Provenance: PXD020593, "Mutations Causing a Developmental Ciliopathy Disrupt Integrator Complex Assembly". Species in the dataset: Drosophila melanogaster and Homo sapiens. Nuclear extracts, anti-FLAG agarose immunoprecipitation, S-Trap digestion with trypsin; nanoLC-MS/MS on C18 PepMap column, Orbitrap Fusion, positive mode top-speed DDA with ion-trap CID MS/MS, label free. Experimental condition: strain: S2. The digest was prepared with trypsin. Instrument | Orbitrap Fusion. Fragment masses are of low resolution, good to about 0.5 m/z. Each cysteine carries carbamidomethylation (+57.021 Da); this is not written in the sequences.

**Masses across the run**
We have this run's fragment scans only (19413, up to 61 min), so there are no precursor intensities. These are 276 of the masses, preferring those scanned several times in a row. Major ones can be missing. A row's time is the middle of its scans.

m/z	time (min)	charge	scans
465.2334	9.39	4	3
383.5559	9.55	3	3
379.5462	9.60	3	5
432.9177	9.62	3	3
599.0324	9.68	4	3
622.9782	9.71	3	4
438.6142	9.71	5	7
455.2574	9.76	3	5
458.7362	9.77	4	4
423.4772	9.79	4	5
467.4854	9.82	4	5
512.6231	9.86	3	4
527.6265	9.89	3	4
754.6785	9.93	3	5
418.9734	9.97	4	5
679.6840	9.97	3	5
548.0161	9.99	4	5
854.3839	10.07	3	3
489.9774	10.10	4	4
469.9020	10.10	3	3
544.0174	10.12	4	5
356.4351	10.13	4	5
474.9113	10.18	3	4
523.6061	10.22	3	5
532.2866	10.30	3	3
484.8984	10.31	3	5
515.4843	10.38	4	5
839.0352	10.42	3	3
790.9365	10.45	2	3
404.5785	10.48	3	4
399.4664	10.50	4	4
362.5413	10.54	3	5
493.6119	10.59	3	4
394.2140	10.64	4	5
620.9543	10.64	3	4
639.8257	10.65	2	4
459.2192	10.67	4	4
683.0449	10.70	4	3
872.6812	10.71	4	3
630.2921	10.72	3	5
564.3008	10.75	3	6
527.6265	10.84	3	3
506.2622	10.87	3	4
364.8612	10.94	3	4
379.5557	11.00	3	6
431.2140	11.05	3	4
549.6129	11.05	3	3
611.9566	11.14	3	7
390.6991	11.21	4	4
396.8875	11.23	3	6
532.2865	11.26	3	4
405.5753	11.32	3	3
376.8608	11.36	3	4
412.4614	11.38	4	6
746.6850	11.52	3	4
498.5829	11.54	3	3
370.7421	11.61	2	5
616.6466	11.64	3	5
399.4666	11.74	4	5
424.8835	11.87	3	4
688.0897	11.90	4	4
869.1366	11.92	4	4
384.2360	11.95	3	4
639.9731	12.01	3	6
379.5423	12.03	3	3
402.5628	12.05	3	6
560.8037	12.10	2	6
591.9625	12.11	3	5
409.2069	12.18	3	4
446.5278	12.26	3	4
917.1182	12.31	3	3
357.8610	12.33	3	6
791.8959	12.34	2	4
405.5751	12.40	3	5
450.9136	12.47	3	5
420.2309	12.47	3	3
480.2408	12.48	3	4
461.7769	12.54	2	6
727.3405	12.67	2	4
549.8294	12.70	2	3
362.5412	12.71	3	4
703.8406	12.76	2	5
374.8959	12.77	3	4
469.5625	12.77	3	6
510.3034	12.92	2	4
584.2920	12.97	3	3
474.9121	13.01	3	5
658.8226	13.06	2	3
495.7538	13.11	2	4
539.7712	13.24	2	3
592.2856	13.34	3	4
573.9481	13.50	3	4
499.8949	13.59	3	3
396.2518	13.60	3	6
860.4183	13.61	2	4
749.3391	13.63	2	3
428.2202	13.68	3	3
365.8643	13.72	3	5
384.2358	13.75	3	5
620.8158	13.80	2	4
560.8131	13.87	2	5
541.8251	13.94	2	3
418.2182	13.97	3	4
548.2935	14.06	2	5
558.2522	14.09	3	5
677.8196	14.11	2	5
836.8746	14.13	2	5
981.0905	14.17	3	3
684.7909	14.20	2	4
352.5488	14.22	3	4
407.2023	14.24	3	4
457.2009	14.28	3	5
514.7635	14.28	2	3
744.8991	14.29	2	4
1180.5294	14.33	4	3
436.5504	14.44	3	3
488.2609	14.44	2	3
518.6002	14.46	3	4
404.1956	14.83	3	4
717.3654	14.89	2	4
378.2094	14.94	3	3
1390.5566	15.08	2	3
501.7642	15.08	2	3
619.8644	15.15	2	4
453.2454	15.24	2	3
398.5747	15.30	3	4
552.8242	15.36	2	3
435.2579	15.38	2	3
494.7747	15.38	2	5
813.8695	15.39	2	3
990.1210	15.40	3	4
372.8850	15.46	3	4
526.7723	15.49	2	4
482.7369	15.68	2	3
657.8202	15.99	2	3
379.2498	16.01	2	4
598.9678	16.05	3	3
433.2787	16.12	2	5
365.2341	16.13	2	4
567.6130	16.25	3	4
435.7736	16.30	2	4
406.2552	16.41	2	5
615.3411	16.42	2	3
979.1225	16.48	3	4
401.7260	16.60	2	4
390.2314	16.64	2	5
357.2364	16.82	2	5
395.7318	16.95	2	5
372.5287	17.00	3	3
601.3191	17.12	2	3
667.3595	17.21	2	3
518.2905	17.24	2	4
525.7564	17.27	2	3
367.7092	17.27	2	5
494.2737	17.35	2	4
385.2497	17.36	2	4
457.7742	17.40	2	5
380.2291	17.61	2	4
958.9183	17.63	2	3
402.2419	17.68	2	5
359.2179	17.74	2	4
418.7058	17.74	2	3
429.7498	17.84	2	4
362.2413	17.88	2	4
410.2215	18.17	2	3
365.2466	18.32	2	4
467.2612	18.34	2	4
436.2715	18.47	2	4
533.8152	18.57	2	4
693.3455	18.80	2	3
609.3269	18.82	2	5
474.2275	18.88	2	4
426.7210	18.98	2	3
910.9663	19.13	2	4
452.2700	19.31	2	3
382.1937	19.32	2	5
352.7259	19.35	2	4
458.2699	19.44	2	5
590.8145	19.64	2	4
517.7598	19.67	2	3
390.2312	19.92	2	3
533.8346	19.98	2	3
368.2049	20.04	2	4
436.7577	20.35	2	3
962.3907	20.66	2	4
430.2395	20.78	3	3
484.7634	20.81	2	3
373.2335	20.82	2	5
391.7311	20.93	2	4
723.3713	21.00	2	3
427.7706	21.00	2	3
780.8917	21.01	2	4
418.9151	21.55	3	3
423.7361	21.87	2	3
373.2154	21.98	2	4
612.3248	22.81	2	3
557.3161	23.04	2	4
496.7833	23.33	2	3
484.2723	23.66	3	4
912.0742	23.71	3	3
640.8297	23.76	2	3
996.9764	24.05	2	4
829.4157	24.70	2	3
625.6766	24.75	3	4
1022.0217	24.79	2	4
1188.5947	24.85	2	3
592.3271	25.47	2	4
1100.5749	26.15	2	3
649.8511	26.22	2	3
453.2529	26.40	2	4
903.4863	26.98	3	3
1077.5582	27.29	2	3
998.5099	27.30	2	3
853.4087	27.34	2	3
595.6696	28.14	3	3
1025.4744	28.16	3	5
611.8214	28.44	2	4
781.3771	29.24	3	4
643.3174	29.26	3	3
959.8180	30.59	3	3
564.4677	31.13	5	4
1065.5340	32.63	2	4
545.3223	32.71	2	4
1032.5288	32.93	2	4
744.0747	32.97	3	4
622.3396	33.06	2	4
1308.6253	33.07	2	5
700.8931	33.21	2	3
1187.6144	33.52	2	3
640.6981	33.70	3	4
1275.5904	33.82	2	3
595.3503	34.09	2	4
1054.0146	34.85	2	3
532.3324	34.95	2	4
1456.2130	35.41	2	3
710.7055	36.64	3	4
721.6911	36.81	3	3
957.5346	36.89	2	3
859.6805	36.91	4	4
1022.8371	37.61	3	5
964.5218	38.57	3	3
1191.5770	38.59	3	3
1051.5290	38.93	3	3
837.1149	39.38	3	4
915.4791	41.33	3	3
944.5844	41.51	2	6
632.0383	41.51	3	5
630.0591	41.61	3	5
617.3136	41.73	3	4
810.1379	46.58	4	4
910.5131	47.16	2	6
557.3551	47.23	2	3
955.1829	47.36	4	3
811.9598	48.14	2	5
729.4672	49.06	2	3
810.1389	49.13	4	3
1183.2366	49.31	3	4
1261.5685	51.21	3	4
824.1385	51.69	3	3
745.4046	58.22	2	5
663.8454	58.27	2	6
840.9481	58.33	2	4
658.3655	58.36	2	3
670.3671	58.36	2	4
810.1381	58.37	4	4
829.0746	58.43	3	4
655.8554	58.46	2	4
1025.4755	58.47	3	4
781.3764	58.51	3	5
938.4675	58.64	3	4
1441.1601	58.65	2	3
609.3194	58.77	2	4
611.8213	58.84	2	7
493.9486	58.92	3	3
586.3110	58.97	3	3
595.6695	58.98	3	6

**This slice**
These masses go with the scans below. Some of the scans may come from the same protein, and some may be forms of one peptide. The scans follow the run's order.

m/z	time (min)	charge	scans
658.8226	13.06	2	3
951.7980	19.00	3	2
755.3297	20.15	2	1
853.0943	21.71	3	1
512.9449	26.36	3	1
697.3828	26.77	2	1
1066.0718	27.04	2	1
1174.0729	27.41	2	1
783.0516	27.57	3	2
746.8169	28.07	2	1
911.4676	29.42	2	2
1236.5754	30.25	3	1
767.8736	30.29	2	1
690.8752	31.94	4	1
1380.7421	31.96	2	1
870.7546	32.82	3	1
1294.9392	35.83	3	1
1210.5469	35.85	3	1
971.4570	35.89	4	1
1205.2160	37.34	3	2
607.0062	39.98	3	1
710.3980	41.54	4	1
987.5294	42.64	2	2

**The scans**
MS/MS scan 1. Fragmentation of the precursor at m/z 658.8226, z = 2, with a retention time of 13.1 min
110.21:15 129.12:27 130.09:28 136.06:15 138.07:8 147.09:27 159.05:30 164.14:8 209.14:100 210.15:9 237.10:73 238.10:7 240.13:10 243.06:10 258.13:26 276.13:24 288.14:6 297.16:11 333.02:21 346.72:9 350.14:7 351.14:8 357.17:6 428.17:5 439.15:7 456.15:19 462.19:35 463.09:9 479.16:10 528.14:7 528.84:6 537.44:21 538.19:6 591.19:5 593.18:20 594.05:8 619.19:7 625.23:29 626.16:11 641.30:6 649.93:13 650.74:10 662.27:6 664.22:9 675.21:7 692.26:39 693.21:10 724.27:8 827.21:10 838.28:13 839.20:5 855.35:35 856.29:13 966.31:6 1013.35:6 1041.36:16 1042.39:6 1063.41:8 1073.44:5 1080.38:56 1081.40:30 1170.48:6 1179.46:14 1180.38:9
Fragment matches: 129.12 [y1-H2O], 136.06 [imm Y], 147.09 [y1], 159.05 [imm W], 209.14 [a2], 237.10 [b2], 258.13 [y2-H2O], 276.13 [y2], 297.16 [b5++], 333.02 [b3-H2O], 346.72 [b6++], 351.14 [b3], 428.17 [b7++], 462.19 [y3], 463.09 [y3 13C], 479.16 [b4], 593.18 [b5], 594.05 [b5 13C], 625.23 [y4], 626.16 [y4 13C], 649.93 [p-H2O++], 675.21 [b6-NH3], 692.26 [b6], 693.21 [b6 13C], 724.27 [y5], 838.28 [y6 or b7-NH3], 855.35 [b7], 856.29 [b7 13C], 966.31 [y7], 1013.35 [a8], 1041.36 [b8], 1042.39 [b8 13C], 1063.41 [y8-NH3], 1080.38 [y8], 1081.40 [y8 13C], 1170.48 [b9], 1179.46 [y9], 1180.38 [y9 13C]
Potential peptides:
- HVNQNVYWEK - 0.99
Source protein: Integrator complex subunit 10 (IntS10, Q9VZM7)

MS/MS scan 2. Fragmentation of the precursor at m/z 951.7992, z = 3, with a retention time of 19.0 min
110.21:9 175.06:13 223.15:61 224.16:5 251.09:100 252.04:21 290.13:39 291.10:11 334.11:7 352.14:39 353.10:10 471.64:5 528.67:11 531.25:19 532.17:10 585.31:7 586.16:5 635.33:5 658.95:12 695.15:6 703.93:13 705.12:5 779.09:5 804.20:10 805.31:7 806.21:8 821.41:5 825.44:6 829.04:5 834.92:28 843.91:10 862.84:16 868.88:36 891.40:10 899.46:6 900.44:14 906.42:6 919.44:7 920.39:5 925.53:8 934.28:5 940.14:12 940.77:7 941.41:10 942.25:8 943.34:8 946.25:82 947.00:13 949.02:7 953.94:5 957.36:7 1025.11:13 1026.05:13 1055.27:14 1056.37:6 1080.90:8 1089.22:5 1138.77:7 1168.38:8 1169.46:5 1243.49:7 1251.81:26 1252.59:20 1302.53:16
Fragment matches: 175.06 [y1], 223.15 [a2], 251.09 [b2], 290.13 [b5++], 334.11 [b3-H2O], 352.14 [b3], 353.10 [b3 13C], 528.67 [b9++ or y9++], 531.25 [y4], 635.33 [y11++], 658.95 [b11++], 703.93 [y12++], 804.20 [y7], 843.91 [b14++], 868.88 [y22+++], 899.46 [y15++], 941.41 [y8], 1025.11 [y17++], 1089.22 [y18++], 1138.77 [y19++], 1168.38 [y10], 1251.81 [y21++], 1302.53 [y22++]
Potential peptides:
- HLTPEVQHNIFMHTINHSADNLER - 0.99
Source protein: Integrator complex subunit 10 (IntS10, Q9VZM7)

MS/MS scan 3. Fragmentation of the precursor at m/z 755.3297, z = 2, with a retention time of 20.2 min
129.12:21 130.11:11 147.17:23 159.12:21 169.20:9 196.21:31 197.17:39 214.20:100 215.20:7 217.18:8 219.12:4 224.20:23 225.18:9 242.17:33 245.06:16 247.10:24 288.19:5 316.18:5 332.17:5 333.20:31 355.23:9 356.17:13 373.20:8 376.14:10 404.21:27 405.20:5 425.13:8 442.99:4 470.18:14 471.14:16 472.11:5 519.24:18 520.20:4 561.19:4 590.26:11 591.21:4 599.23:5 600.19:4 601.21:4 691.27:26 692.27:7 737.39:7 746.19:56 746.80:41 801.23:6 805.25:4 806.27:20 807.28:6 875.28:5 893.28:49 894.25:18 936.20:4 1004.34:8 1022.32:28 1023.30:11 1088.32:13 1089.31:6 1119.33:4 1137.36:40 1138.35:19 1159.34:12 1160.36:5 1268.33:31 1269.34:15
Fragment matches: 129.12 [y1-H2O], 147.17 [y1], 159.12 [imm W], 214.20 [a2], 224.20 [b2-H2O], 242.17 [b2], 316.18 [y2-NH3], 333.20 [y2], 355.23 [b3-H2O], 356.17 [b3-NH3], 373.20 [b3], 404.21 [y3], 405.20 [y3 13C], 470.18 [b4-H2O], 471.14 [b4-NH3], 472.11 [b4-NH3 13C], 519.24 [y4], 520.20 [y4 13C], 590.26 [y5], 591.21 [y5 13C], 599.23 [b5-H2O], 691.27 [y6], 692.27 [y6 13C], 746.19 [p-H2O++], 801.23 [b7-H2O], 806.27 [y7], 807.28 [y7 13C], 875.28 [y8-H2O], 893.28 [y8], 894.25 [y8 13C], 1004.34 [y9-H2O], 1022.32 [y9], 1023.30 [y9 13C], 1088.32 [b10-H2O], 1119.33 [y10-H2O], 1137.36 [y10], 1138.35 [y10 13C], 1159.34 [b11-H2O], 1268.33 [y11], 1269.34 [y11 13C]
Potential peptides:
- QIMDESDTADAWK - 0.99
Source protein: Integrator complex subunit 10 (IntS10, Q9VZM7)

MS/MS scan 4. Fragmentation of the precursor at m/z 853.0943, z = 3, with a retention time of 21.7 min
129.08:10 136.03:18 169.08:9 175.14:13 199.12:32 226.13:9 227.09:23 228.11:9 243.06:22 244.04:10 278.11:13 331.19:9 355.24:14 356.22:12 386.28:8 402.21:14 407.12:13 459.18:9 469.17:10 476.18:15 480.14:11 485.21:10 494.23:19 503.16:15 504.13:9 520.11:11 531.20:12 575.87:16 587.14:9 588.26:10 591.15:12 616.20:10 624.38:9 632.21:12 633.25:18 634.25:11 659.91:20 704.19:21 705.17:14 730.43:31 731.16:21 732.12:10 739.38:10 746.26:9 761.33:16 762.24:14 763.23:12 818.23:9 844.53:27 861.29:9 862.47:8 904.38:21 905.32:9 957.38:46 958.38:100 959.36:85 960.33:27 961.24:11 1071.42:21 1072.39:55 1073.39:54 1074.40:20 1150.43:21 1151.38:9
Fragment matches: 129.08 [y1-H2O], 136.03 [imm Y], 386.28 [b7++], 407.12 [b4], 459.18 [y5-NH3], 476.18 [y5], 494.23 [b9++], 520.11 [b5], 575.87 [b10++], 591.15 [y6], 624.38 [b11++], 659.91 [b12++], 704.19 [y7], 904.38 [y9], 905.32 [y9 13C], 1150.43 [b10], 1151.38 [b10 13C]
Potential peptides:
- AVHVLHNSEYPASTFSIIDNGTGK - 0.90
Source protein: Mediator of RNA polymerase II transcription subunit 20 (MED20, P91641)

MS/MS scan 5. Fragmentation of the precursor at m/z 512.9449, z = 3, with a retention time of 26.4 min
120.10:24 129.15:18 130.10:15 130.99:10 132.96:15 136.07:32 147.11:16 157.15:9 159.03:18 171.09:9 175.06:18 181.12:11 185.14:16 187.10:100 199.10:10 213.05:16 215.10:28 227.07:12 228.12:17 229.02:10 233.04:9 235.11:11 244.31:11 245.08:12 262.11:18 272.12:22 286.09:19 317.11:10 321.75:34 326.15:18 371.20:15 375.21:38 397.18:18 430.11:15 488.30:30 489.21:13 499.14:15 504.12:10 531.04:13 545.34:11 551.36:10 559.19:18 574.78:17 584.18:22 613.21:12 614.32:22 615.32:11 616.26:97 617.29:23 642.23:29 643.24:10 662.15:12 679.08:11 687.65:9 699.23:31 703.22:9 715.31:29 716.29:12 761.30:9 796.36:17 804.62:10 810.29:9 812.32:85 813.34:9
Fragment matches: 136.07 [imm Y], 159.03 [b2], 175.06 [y1], 245.08 [y2-NH3 or y4++], 262.11 [y2], 272.12 [b3], 371.20 [b4], 375.21 [y3], 488.30 [y4], 489.21 [y4 13C], 616.26 [y6], 617.29 [y6 13C], 715.31 [y7], 716.29 [y7 13C]
Potential peptides:
- SALVQYCVGAIISR - 0.99
Source protein: Integrator complex subunit 10 (IntS10, Q9VZM7)

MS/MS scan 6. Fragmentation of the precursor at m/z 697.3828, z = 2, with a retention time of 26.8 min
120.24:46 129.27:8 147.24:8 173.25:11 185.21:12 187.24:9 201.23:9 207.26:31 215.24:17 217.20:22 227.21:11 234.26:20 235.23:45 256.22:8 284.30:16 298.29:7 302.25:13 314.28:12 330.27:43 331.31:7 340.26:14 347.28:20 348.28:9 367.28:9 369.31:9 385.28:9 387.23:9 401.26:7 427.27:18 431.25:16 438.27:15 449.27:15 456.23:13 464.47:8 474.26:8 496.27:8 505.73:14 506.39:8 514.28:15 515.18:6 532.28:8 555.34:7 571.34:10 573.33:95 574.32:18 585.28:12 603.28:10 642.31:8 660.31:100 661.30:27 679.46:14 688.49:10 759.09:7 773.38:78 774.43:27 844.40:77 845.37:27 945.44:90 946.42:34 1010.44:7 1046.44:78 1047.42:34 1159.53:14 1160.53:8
Fragment matches: 147.24 [y1], 207.26 [a2], 217.20 [b2-H2O or y2-NH3], 234.26 [y2], 235.23 [b2], 347.28 [y3], 387.23 [y7++], 431.25 [b4-H2O], 449.27 [b4], 532.28 [b5-H2O], 555.34 [y5-H2O], 573.33 [y5], 574.32 [y5 13C], 603.28 [b6-H2O], 642.31 [y6-H2O], 660.31 [y6], 661.30 [y6 13C], 688.49 [p-H2O++], 773.38 [y7], 774.43 [y7 13C], 844.40 [y8], 845.37 [y8 13C], 945.44 [y9], 946.42 [y9 13C], 1046.44 [y10], 1159.53 [y11]
Potential peptides:
- FSLTTAISPELSK - 0.99
Source protein: Integrator complex subunit 10 (IntS10, Q9VZM7)

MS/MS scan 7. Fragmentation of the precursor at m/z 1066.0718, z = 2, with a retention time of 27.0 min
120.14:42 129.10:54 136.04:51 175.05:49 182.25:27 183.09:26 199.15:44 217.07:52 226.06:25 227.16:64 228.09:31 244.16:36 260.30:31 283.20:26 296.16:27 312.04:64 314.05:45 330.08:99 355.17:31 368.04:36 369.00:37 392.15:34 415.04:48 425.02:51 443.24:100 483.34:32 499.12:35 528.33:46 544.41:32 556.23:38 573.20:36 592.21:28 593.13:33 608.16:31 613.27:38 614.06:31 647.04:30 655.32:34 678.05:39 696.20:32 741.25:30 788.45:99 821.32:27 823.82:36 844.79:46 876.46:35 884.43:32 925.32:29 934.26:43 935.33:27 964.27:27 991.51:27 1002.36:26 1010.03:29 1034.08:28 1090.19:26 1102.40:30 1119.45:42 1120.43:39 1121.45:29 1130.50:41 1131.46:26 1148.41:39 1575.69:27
Fragment matches: 129.10 [y1-H2O], 199.15 [a2], 227.16 [b2], 260.30 [y2], 296.16 [b3-H2O], 314.05 [b3], 443.24 [b4], 556.23 [b5], 608.16 [y5], 788.45 [y14++], 844.79 [y15++], 1148.41 [y10], 1575.69 [y14]
Potential peptides:
- ILSELPTTQGQLLENM[Oxidation]SLK - 0.90
Source protein: Integrator complex subunit 10 (IntS10, Q9VZM7)

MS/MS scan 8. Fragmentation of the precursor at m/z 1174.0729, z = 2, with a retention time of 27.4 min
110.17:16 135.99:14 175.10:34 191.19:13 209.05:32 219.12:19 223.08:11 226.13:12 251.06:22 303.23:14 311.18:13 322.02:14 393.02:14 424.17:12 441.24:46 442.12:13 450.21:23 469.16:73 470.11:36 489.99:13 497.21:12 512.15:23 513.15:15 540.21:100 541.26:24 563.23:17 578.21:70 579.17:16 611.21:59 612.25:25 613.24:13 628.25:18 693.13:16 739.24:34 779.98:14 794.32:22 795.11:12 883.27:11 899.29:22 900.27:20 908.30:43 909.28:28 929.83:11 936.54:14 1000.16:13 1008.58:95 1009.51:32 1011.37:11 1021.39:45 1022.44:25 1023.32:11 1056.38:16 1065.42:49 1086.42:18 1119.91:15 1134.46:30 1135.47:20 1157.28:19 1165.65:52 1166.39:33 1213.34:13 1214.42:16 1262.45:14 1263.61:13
Fragment matches: 175.10 [y1], 219.12 [b2], 450.21 [y3], 469.16 [b4], 512.15 [a5], 540.21 [b5], 541.26 [b5 13C], 578.21 [y4], 579.17 [y4 13C], 611.21 [b6], 612.25 [b6 13C], 693.13 [y5], 739.24 [b7], 794.32 [y6], 899.29 [b8], 908.30 [y7], 909.28 [y7 13C], 1008.58 [y16++], 1021.39 [y8], 1022.44 [y8 13C], 1065.42 [y17++], 1134.46 [y9], 1135.47 [y9 13C], 1213.34 [b10], 1262.45 [y10], 1263.61 [y10 13C]
Potential peptides:
- AFLHAAQCWQLLNTDQFQR - 0.99
Source protein: Integrator complex subunit 10 (IntS10, Q9VZM7)

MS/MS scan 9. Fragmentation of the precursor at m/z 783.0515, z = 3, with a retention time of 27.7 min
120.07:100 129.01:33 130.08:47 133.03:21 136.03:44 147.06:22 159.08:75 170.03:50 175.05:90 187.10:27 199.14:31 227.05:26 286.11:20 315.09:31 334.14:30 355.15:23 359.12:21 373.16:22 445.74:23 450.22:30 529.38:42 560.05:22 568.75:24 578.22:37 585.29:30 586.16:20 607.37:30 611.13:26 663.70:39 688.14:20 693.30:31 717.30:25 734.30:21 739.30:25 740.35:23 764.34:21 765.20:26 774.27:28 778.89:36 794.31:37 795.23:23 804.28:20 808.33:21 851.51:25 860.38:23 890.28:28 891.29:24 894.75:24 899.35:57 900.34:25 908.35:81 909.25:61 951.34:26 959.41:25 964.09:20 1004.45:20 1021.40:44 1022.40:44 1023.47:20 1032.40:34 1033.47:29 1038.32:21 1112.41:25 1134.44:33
The same neutral mass as scan 8, in a different charge state and at about the same time. The peaks in common include that scan's y1, y3, y4, y5, y6, y7, y8 and y9.
Fragment matches: 120.07 [imm F], 159.08 [imm W], 175.05 [y1], 286.11 [y2-NH3], 450.22 [y3], 578.22 [y4], 607.37 [b10++], 611.13 [b6], 663.70 [b11++], 693.30 [y5], 739.30 [b7], 794.31 [y6], 795.23 [y6 13C], 899.35 [b8], 900.34 [b8 13C], 908.35 [y7], 1004.45 [y8-NH3], 1021.40 [y8], 1134.44 [y9]
Potential peptides:
- AFLHAAQCWQLLNTDQFQR - 0.99
Source protein: Integrator complex subunit 10 (IntS10, Q9VZM7)

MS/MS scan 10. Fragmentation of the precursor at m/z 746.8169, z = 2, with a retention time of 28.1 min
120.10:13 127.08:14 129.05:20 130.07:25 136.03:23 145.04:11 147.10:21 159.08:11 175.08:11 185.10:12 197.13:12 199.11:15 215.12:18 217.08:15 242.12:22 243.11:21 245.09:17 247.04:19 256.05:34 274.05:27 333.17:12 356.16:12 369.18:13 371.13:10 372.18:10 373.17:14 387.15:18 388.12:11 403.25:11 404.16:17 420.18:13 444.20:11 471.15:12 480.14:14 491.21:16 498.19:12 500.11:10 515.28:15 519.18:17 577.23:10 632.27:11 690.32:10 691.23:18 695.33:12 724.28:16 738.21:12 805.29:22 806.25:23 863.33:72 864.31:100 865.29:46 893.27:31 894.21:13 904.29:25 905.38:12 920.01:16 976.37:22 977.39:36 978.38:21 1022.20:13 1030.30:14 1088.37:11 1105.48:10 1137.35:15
Against scan 3, the neutral mass is about 17.03 Da lighter. Shared peaks include that scan's y1, y2, y3, y4, y6, y7, y8 and y10. Moved by the same mass: scan 3's b3 to 356.16.
Fragment matches: 129.05 [y1-H2O], 147.10 [y1], 159.08 [imm W], 197.13 [a2], 333.17 [y2], 356.16 [b3], 387.15 [y3-NH3], 404.16 [y3], 471.15 [b4], 519.18 [y4], 691.23 [y6], 806.25 [y7], 893.27 [y8], 894.21 [y8 13C], 1137.35 [y10]
Potential peptides:
- [Gln->pyro-Glu]-QIMDESDTADAWK - 0.99
Source protein: Integrator complex subunit 10 (IntS10, Q9VZM7)

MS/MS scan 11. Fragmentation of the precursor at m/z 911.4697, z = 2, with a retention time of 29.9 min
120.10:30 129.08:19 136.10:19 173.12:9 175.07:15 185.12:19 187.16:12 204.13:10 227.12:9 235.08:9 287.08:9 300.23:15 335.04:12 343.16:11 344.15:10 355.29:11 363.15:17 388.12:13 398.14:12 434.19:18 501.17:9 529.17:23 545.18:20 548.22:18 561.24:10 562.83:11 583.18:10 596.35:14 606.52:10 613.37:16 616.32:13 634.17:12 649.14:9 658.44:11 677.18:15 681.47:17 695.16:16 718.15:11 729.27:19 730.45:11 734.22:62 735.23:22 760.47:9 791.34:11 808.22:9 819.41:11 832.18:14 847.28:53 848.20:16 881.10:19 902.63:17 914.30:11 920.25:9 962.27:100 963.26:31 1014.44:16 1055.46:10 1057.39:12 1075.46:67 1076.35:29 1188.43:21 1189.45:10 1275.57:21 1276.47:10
Fragment matches: 120.10 [imm F], 175.07 [y1], 185.12 [b2], 343.16 [b4], 363.15 [y3], 434.19 [y4], 529.17 [b6-H2O], 548.22 [y5], 616.32 [b7-H2O], 634.17 [b7], 677.18 [y6], 729.27 [b8-H2O], 730.45 [b8-H2O 13C], 734.22 [y7], 735.23 [y7 13C], 819.41 [y16++], 847.28 [y8], 848.20 [y8 13C], 902.63 [p-H2O++], 962.27 [y9], 963.26 [y9 13C], 1075.46 [y10], 1076.35 [y10 13C], 1188.43 [y11], 1189.45 [y11 13C], 1275.57 [y12], 1276.47 [y12 13C]
Potential peptides:
- LATGGFSLIDLGENASTR - 0.99
Source protein: non-specific serine/threonine protein kinase (Dmel\CG1227, Q9VI84)

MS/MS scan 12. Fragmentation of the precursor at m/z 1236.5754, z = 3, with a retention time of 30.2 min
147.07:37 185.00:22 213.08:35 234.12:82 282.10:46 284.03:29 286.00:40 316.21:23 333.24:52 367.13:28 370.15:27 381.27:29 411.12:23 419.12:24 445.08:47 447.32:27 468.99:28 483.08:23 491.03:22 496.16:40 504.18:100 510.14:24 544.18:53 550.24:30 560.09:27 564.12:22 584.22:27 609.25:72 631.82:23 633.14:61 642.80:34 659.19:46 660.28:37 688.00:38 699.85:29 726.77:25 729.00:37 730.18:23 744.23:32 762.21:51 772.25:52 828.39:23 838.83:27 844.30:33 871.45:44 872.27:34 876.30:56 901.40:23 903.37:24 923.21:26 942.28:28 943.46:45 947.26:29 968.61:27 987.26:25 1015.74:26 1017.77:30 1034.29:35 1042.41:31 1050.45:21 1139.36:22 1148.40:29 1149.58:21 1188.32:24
Fragment matches: 147.07 [y1], 185.00 [a2], 213.08 [b2], 234.12 [y2], 333.24 [y3], 447.32 [y4], 496.16 [b5], 504.18 [y5], 609.25 [b6], 631.82 [y12++], 633.14 [y6], 762.21 [y7], 772.25 [b7], 871.45 [b8], 876.30 [y8], 903.37 [y17++], 942.28 [b9], 947.26 [y9], 1034.29 [y10], 1148.40 [y11], 1149.58 [y11 13C]
Potential peptides:
- VIDPALYVANVGASVGDTCNNSDLNNSANEEGNVSK - 0.99
Source protein: ATP-dependent RNA helicase me31b (me31B, P23128)

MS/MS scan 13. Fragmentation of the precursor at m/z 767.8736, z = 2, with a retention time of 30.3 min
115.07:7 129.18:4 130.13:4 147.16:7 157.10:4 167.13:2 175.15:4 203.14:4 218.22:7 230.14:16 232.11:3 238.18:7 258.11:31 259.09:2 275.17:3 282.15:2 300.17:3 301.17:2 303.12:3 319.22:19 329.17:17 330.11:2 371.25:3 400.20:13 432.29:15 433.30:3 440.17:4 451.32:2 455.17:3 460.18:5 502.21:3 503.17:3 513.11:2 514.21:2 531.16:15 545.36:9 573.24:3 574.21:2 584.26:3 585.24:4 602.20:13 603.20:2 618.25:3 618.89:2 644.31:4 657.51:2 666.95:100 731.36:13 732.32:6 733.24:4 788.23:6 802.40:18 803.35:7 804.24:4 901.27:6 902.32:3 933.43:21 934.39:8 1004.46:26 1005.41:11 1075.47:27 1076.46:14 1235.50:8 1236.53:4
Fragment matches: 129.18 [y1-H2O], 130.13 [y1-NH3], 147.16 [y1], 175.15 [a2], 203.14 [b2], 218.22 [y2], 282.15 [b3-H2O], 300.17 [b3], 319.22 [y3], 432.29 [y4], 433.30 [y4 13C], 460.18 [b4], 503.17 [a5], 513.11 [b5-H2O], 531.16 [b5], 545.36 [y5], 584.26 [b6-H2O], 602.20 [b6], 603.20 [b6 13C], 618.25 [y11++], 666.95 [y12++], 731.36 [y6], 732.32 [y6 13C], 802.40 [y7], 803.35 [y7 13C], 933.43 [y8], 934.39 [y8 13C], 1004.46 [y9], 1005.41 [y9 13C], 1075.47 [y10], 1076.46 [y10 13C], 1235.50 [y11], 1236.53 [y11 13C]
Potential peptides:
- SDPCAAMAWIITAK - 0.99
Source protein: Integrator complex subunit 10 (IntS10, Q9VZM7)

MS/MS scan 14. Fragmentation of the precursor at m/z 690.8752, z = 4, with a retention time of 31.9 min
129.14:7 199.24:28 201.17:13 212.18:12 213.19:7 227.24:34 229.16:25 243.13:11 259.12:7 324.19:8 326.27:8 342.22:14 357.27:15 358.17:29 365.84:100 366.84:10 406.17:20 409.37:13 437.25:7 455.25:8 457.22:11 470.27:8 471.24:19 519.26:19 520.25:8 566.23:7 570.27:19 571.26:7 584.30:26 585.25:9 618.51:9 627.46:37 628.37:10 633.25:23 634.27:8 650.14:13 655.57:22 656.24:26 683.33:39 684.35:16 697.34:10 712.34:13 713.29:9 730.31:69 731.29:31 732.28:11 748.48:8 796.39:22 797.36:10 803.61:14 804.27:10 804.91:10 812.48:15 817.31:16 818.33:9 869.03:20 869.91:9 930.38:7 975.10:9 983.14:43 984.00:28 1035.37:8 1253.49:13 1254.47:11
Fragment matches: 227.24 [b2], 326.27 [b3], 365.84 [y6++], 406.17 [y3], 409.37 [y7++], 437.25 [b4-H2O], 455.25 [b4], 519.26 [y4], 520.25 [y4 13C], 566.23 [b5-H2O], 584.30 [b5], 585.25 [b5 13C], 627.46 [y11++], 633.25 [y5], 634.27 [y5 13C], 683.33 [b6], 684.35 [b6 13C], 712.34 [y6-H2O], 730.31 [y6], 731.29 [y6 13C], 748.48 [y13++], 796.39 [b7], 797.36 [b7 13C], 812.48 [y14++ or y21+++], 817.31 [y7], 818.33 [y7 13C], 869.03 [y15++], 930.38 [y8], 983.14 [y17++], 1253.49 [y11], 1254.47 [y11 13C]
Potential peptides:
- ILVEEVLPMIQNKPPELSPNLACR - 0.99
Source protein: Integrator complex subunit 10 (IntS10, Q9VZM7)

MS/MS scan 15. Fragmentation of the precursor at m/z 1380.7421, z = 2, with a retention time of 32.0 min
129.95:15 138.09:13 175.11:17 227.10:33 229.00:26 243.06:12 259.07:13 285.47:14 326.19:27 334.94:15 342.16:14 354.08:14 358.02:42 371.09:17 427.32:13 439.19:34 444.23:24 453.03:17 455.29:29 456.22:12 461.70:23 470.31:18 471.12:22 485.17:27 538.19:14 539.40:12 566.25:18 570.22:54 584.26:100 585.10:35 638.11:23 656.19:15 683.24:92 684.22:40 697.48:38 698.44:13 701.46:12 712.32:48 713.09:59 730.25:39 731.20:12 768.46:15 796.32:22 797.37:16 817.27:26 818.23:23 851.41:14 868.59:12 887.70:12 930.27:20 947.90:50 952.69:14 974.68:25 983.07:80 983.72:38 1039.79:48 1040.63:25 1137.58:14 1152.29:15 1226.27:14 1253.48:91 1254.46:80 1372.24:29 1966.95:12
Same neutral mass as scan 14, at another charge and at about the same time. Shared peaks include scan 14's b5, b6, b7, y6, y7, y8, y11 and y17++.
Fragment matches: 175.11 [y1], 227.10 [b2], 326.19 [b3], 334.94 [y2], 455.29 [b4], 456.22 [b4 13C], 566.25 [b5-H2O], 584.26 [b5], 585.10 [b5 13C], 683.24 [b6], 684.22 [b6 13C], 712.32 [y6-H2O], 730.25 [y6], 731.20 [y6 13C], 768.46 [a7], 796.32 [b7], 817.27 [y7], 851.41 [b15++], 930.27 [y8], 983.07 [y17++], 1039.79 [y18++], 1137.58 [b10], 1253.48 [y11], 1254.46 [y11 13C]
Potential peptides:
- ILVEEVLPMIQNKPPELSPNLACR - 0.99
Source protein: Integrator complex subunit 10 (IntS10, Q9VZM7)

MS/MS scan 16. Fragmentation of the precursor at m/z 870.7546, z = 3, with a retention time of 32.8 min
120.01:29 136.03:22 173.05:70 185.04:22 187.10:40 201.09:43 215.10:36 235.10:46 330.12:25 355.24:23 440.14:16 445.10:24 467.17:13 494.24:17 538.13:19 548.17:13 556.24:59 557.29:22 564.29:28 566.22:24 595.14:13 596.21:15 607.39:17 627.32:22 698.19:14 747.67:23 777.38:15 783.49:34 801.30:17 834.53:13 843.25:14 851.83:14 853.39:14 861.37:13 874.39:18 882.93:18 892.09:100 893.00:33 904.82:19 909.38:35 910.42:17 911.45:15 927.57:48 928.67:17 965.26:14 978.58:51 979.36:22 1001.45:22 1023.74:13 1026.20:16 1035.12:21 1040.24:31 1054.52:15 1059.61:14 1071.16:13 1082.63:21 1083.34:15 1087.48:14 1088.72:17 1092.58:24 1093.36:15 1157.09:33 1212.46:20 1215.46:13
Fragment matches: 120.01 [imm F], 136.03 [imm Y], 201.09 [y2-NH3], 235.10 [a2], 355.24 [y3], 556.24 [y10++], 595.14 [y16+++], 596.21 [y5], 783.49 [y21+++], 843.25 [y15++], 851.83 [b15++], 892.09 [y16++], 909.38 [y8], 910.42 [y8 13C], 927.57 [y17++], 1001.45 [y18++], 1040.24 [y9], 1082.63 [y19++], 1212.46 [y11]
Potential peptides:
- DFPSYFAPQTIMTAMGQQQLHAK - 0.99
Source protein: Mediator of RNA polymerase II transcription subunit 20 (MED20, P91641)

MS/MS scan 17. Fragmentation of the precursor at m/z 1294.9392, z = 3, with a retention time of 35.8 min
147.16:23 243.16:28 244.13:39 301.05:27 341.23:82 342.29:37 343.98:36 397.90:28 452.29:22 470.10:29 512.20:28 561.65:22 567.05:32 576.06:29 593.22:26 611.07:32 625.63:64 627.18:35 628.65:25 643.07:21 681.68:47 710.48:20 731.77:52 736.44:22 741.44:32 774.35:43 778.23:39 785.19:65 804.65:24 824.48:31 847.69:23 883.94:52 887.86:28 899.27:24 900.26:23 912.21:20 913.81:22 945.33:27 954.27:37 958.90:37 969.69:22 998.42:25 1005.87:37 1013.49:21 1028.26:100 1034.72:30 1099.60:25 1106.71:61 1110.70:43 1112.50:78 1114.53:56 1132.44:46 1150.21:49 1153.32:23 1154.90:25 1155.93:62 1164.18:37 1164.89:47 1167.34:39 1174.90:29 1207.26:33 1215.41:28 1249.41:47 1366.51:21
Fragment matches: 147.16 [y1], 244.13 [y2], 301.05 [y5++], 341.23 [y3], 470.10 [y4], 512.20 [b4], 576.06 [b10++], 627.18 [b5], 681.68 [b12++], 778.23 [y15++], 785.19 [y7], 824.48 [b15++], 912.21 [b8], 1013.49 [b9 or y9], 1028.26 [b18++], 1164.89 [b20++], 1249.41 [b11]
Potential peptides:
- LRIEDADVTHVLVEGFMEWSPEGDGSEVPSMEPPK - 0.99
Source protein: Integrator complex subunit 10 (IntS10, Q9VZM7)

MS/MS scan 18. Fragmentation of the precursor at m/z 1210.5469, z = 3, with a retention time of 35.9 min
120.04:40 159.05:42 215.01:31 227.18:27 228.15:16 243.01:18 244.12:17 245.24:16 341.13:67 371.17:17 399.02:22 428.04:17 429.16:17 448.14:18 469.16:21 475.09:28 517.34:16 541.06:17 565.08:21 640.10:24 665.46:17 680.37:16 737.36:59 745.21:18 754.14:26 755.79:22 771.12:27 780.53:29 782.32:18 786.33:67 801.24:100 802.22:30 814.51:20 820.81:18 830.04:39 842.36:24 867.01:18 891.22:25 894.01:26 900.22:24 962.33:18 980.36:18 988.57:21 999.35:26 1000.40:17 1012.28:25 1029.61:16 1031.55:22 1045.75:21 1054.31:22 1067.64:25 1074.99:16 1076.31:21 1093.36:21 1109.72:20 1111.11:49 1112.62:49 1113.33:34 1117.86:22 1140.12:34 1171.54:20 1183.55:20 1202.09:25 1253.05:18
Fragment matches: 120.04 [imm F], 159.05 [imm W], 215.01 [a2], 227.18 [y2-NH3], 243.01 [b2], 341.13 [y3], 429.16 [b4], 786.33 [y15++], 801.24 [y7], 802.22 [y7 13C], 830.04 [y16++], 900.22 [y8], 980.36 [b9], 1029.61 [y9 or y28+++], 1093.36 [b10], 1171.54 [b21++]
Potential peptides:
- IEDADVTHVLVEGFMEWSPEGDGSEVPSM[Oxidation]EPPK - 0.90
Source protein: Integrator complex subunit 10 (IntS10, Q9VZM7)

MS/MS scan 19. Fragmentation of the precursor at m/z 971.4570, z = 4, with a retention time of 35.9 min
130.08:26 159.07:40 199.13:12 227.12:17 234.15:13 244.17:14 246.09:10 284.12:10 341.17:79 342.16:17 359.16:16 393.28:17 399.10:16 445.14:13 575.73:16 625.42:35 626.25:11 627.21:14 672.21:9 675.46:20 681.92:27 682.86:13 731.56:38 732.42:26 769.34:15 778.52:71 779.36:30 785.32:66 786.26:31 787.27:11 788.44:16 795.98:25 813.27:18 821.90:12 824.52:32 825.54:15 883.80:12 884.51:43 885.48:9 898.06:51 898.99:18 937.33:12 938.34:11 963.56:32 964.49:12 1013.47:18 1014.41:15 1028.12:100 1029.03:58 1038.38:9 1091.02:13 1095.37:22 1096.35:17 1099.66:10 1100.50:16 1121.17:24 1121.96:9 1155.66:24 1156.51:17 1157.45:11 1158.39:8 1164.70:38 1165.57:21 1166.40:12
The same neutral mass as scan 17, in a different charge state and at about the same time. The peaks in common include that scan's b12++, b15++, b18++, b20++, y2, y3, y7 and y15++.
Fragment matches: 130.08 [y1-NH3], 159.07 [imm W], 227.12 [y2-NH3], 244.17 [y2], 341.17 [y3], 393.28 [y7++], 575.73 [b10++], 625.42 [b11++], 627.21 [b5], 681.92 [b12++], 731.56 [b13++], 778.52 [y15++], 785.32 [y7], 786.26 [y7 13C], 795.98 [b14++], 813.27 [b7], 821.90 [y16++], 824.52 [b15++], 884.51 [y8], 885.48 [y8 13C], 898.06 [b16++], 963.56 [b17++], 1013.47 [y9 or b9], 1028.12 [b18++], 1100.50 [y10], 1121.17 [b19++], 1155.66 [b20-H2O++], 1164.70 [b20++]
Potential peptides:
- LRIEDADVTHVLVEGFMEWSPEGDGSEVPSMEPPK - 0.99
Source protein: Integrator complex subunit 10 (IntS10, Q9VZM7)

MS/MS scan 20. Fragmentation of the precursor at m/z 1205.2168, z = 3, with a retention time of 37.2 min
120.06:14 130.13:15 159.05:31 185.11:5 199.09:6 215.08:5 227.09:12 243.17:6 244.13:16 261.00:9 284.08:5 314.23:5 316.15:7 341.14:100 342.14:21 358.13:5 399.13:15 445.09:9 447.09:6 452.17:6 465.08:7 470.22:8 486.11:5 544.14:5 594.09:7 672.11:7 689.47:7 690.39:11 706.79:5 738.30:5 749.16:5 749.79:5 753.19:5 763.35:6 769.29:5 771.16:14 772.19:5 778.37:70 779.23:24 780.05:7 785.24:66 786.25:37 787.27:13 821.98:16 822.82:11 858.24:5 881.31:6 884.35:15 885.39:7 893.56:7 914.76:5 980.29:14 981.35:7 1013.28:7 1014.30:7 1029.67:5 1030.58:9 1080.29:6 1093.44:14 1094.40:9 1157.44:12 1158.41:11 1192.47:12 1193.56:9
Relative to scan 18, the neutral mass is about 15.99 Da lighter. Shared peaks include scan 18's b2, b9, b10 and y3. Shifted by that mass, divided by the ion's charge: scan 18's y7 to 785.24, y8 to 884.35, y15++ to 778.37, y16++ to 821.98.
Fragment matches: 120.06 [imm F], 159.05 [imm W], 215.08 [a2], 243.17 [b2], 244.13 [y2], 341.14 [y3], 358.13 [b3], 452.17 [y4-H2O], 470.22 [y4], 544.14 [b5], 763.35 [b14++], 778.37 [y15++], 785.24 [y7], 786.25 [y7 13C], 821.98 [y16++], 881.31 [b8], 884.35 [y8], 885.39 [y8 13C], 893.56 [b16++], 914.76 [y17++], 980.29 [b9], 981.35 [b9 13C], 1013.28 [y9], 1093.44 [b10], 1094.40 [b10 13C], 1157.44 [y11], 1158.41 [y11 13C], 1192.47 [b11], 1193.56 [b11 13C]
Potential peptides:
- IEDADVTHVLVEGFMEWSPEGDGSEVPSMEPPK - 0.99
Source protein: Integrator complex subunit 10 (IntS10, Q9VZM7)

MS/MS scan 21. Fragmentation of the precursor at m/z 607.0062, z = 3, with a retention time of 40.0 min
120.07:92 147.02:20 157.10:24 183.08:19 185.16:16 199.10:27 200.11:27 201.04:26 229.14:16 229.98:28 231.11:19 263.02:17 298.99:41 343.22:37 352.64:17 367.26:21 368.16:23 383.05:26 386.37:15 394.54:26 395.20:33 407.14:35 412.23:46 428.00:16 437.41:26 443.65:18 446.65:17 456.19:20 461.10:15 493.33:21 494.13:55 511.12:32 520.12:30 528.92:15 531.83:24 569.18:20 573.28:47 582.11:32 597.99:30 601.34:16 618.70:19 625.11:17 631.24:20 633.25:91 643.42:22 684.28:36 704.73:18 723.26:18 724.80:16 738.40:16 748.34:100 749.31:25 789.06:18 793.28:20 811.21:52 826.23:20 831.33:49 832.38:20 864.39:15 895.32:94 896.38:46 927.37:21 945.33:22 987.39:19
Fragment matches: 120.07 [imm F], 147.02 [y1], 298.99 [b3], 407.14 [y3], 412.23 [b4], 494.13 [b5-NH3], 511.12 [b5], 520.12 [y4], 582.11 [b6], 633.25 [y5], 704.73 [y12++], 748.34 [y6], 749.31 [y6 13C], 793.28 [b8-H2O], 811.21 [b8], 895.32 [y7], 896.38 [y7 13C]
Potential peptides:
- QVAIVADNIFDLLM[Oxidation]LK - 0.98
Source protein: Mediator of RNA polymerase II transcription subunit 20 (MED20, P91641)

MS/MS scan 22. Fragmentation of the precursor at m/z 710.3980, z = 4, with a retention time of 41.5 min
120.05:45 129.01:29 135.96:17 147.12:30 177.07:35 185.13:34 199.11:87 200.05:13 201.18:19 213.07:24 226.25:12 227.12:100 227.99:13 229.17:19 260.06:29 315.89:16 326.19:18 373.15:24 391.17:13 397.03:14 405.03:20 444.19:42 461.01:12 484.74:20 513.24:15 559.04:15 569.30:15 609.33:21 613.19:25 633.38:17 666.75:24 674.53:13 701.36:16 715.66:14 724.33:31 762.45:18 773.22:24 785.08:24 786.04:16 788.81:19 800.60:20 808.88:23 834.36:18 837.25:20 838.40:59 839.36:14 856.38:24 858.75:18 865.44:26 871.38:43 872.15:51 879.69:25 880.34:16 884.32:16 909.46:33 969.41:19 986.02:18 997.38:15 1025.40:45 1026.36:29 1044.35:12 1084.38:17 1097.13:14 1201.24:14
Fragment matches: 120.05 [imm F], 129.01 [y1-H2O], 147.12 [y1], 199.11 [a2], 227.12 [b2], 260.06 [y2], 326.19 [b3], 373.15 [y3], 484.74 [y8++], 513.24 [y9++], 609.33 [y5], 724.33 [y6], 808.88 [y14++], 834.36 [b15-H2O++], 838.40 [y22+++], 871.38 [y23+++], 909.46 [y24+++], 986.02 [y17++], 997.38 [b9], 1025.40 [y9], 1026.36 [y9 13C]
Potential peptides:
- ILVLDEADKLLSLDFQGMLDHVILK - 0.99
Source protein: ATP-dependent RNA helicase me31b (me31B, P23128)

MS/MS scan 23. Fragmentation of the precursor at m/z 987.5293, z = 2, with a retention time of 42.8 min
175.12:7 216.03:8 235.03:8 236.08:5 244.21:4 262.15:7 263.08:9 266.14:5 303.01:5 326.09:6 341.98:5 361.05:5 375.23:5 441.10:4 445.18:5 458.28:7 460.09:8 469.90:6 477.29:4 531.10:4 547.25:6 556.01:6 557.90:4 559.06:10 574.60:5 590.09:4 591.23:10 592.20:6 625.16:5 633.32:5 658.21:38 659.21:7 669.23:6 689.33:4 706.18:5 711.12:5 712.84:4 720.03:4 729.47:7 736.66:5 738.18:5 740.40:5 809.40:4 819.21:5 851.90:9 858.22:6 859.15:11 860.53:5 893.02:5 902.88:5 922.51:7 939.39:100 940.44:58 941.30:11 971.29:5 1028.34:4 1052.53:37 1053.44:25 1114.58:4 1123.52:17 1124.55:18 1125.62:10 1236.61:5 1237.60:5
Fragment matches: 175.12 [y1], 235.03 [a2], 244.21 [y2-H2O], 262.15 [y2], 263.08 [b2], 375.23 [y3], 460.09 [b4-H2O], 591.23 [b5], 658.21 [y5], 659.21 [y5 13C], 729.47 [y6], 738.18 [b6], 939.39 [y8], 940.44 [y8 13C], 1052.53 [y9], 1053.44 [y9 13C], 1114.58 [b10-H2O], 1123.52 [y10], 1236.61 [y11], 1237.60 [y11 13C]
Potential peptides:
- DFSQLM[Oxidation]LALPLAPWISR - 0.99
Source protein: Integrator complex subunit 10 (IntS10, Q9VZM7)

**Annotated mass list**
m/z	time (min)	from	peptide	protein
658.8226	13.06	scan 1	HVNQNVYWEK	IntS10
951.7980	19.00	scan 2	HLTPEVQHNIFMHTINHSADNLER	IntS10
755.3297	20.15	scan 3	QIMDESDTADAWK	IntS10
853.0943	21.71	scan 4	AVHVLHNSEYPASTFSIIDNGTGK	MED20
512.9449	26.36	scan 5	SALVQYCVGAIISR	IntS10
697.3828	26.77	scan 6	FSLTTAISPELSK	IntS10
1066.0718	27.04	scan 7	ILSELPTTQGQLLENM[Oxidation]SLK	IntS10
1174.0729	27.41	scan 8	AFLHAAQCWQLLNTDQFQR	IntS10
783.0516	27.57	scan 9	AFLHAAQCWQLLNTDQFQR	IntS10
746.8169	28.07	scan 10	[Gln->pyro-Glu]-QIMDESDTADAWK	IntS10
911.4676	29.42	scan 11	LATGGFSLIDLGENASTR	non-specific serine/threonine protein kinase (Q9VI84)
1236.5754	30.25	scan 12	VIDPALYVANVGASVGDTCNNSDLNNSANEEGNVSK	me31B
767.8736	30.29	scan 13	SDPCAAMAWIITAK	IntS10
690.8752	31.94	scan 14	ILVEEVLPMIQNKPPELSPNLACR	IntS10
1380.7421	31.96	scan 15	ILVEEVLPMIQNKPPELSPNLACR	IntS10
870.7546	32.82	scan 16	DFPSYFAPQTIMTAMGQQQLHAK	MED20
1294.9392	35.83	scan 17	LRIEDADVTHVLVEGFMEWSPEGDGSEVPSMEPPK	IntS10
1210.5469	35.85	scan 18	IEDADVTHVLVEGFMEWSPEGDGSEVPSM[Oxidation]EPPK	IntS10
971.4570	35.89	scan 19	LRIEDADVTHVLVEGFMEWSPEGDGSEVPSMEPPK	IntS10
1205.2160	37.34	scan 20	IEDADVTHVLVEGFMEWSPEGDGSEVPSMEPPK	IntS10
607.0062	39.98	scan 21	QVAIVADNIFDLLM[Oxidation]LK	MED20
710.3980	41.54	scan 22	ILVLDEADKLLSLDFQGMLDHVILK	me31B
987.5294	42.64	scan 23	DFSQLM[Oxidation]LALPLAPWISR	IntS10

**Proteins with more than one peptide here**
- Scans 1, 2, 3, 5, 6, 7, 8, 9, 10, 13, 14, 15, 17, 18, 19, 20 and 23: 12 peptides of Integrator complex subunit 10 (IntS10, Q9VZM7). These scans cover residues 21-34, 108-131, 171-194, 206-218, 242-251, 287-370, 425-443 and 456-469 of its 631 residues.
- Scans 4, 16 and 21: 3 peptides of Mediator of RNA polymerase II transcription subunit 20 (MED20, P91641). These scans cover residues 60-99 and 174-196 of its 252 residues.
- Scans 12 and 22: 2 peptides of ATP-dependent RNA helicase me31b (me31B, P23128). These scans cover residues 203-227 and 424-459 of its 459 residues.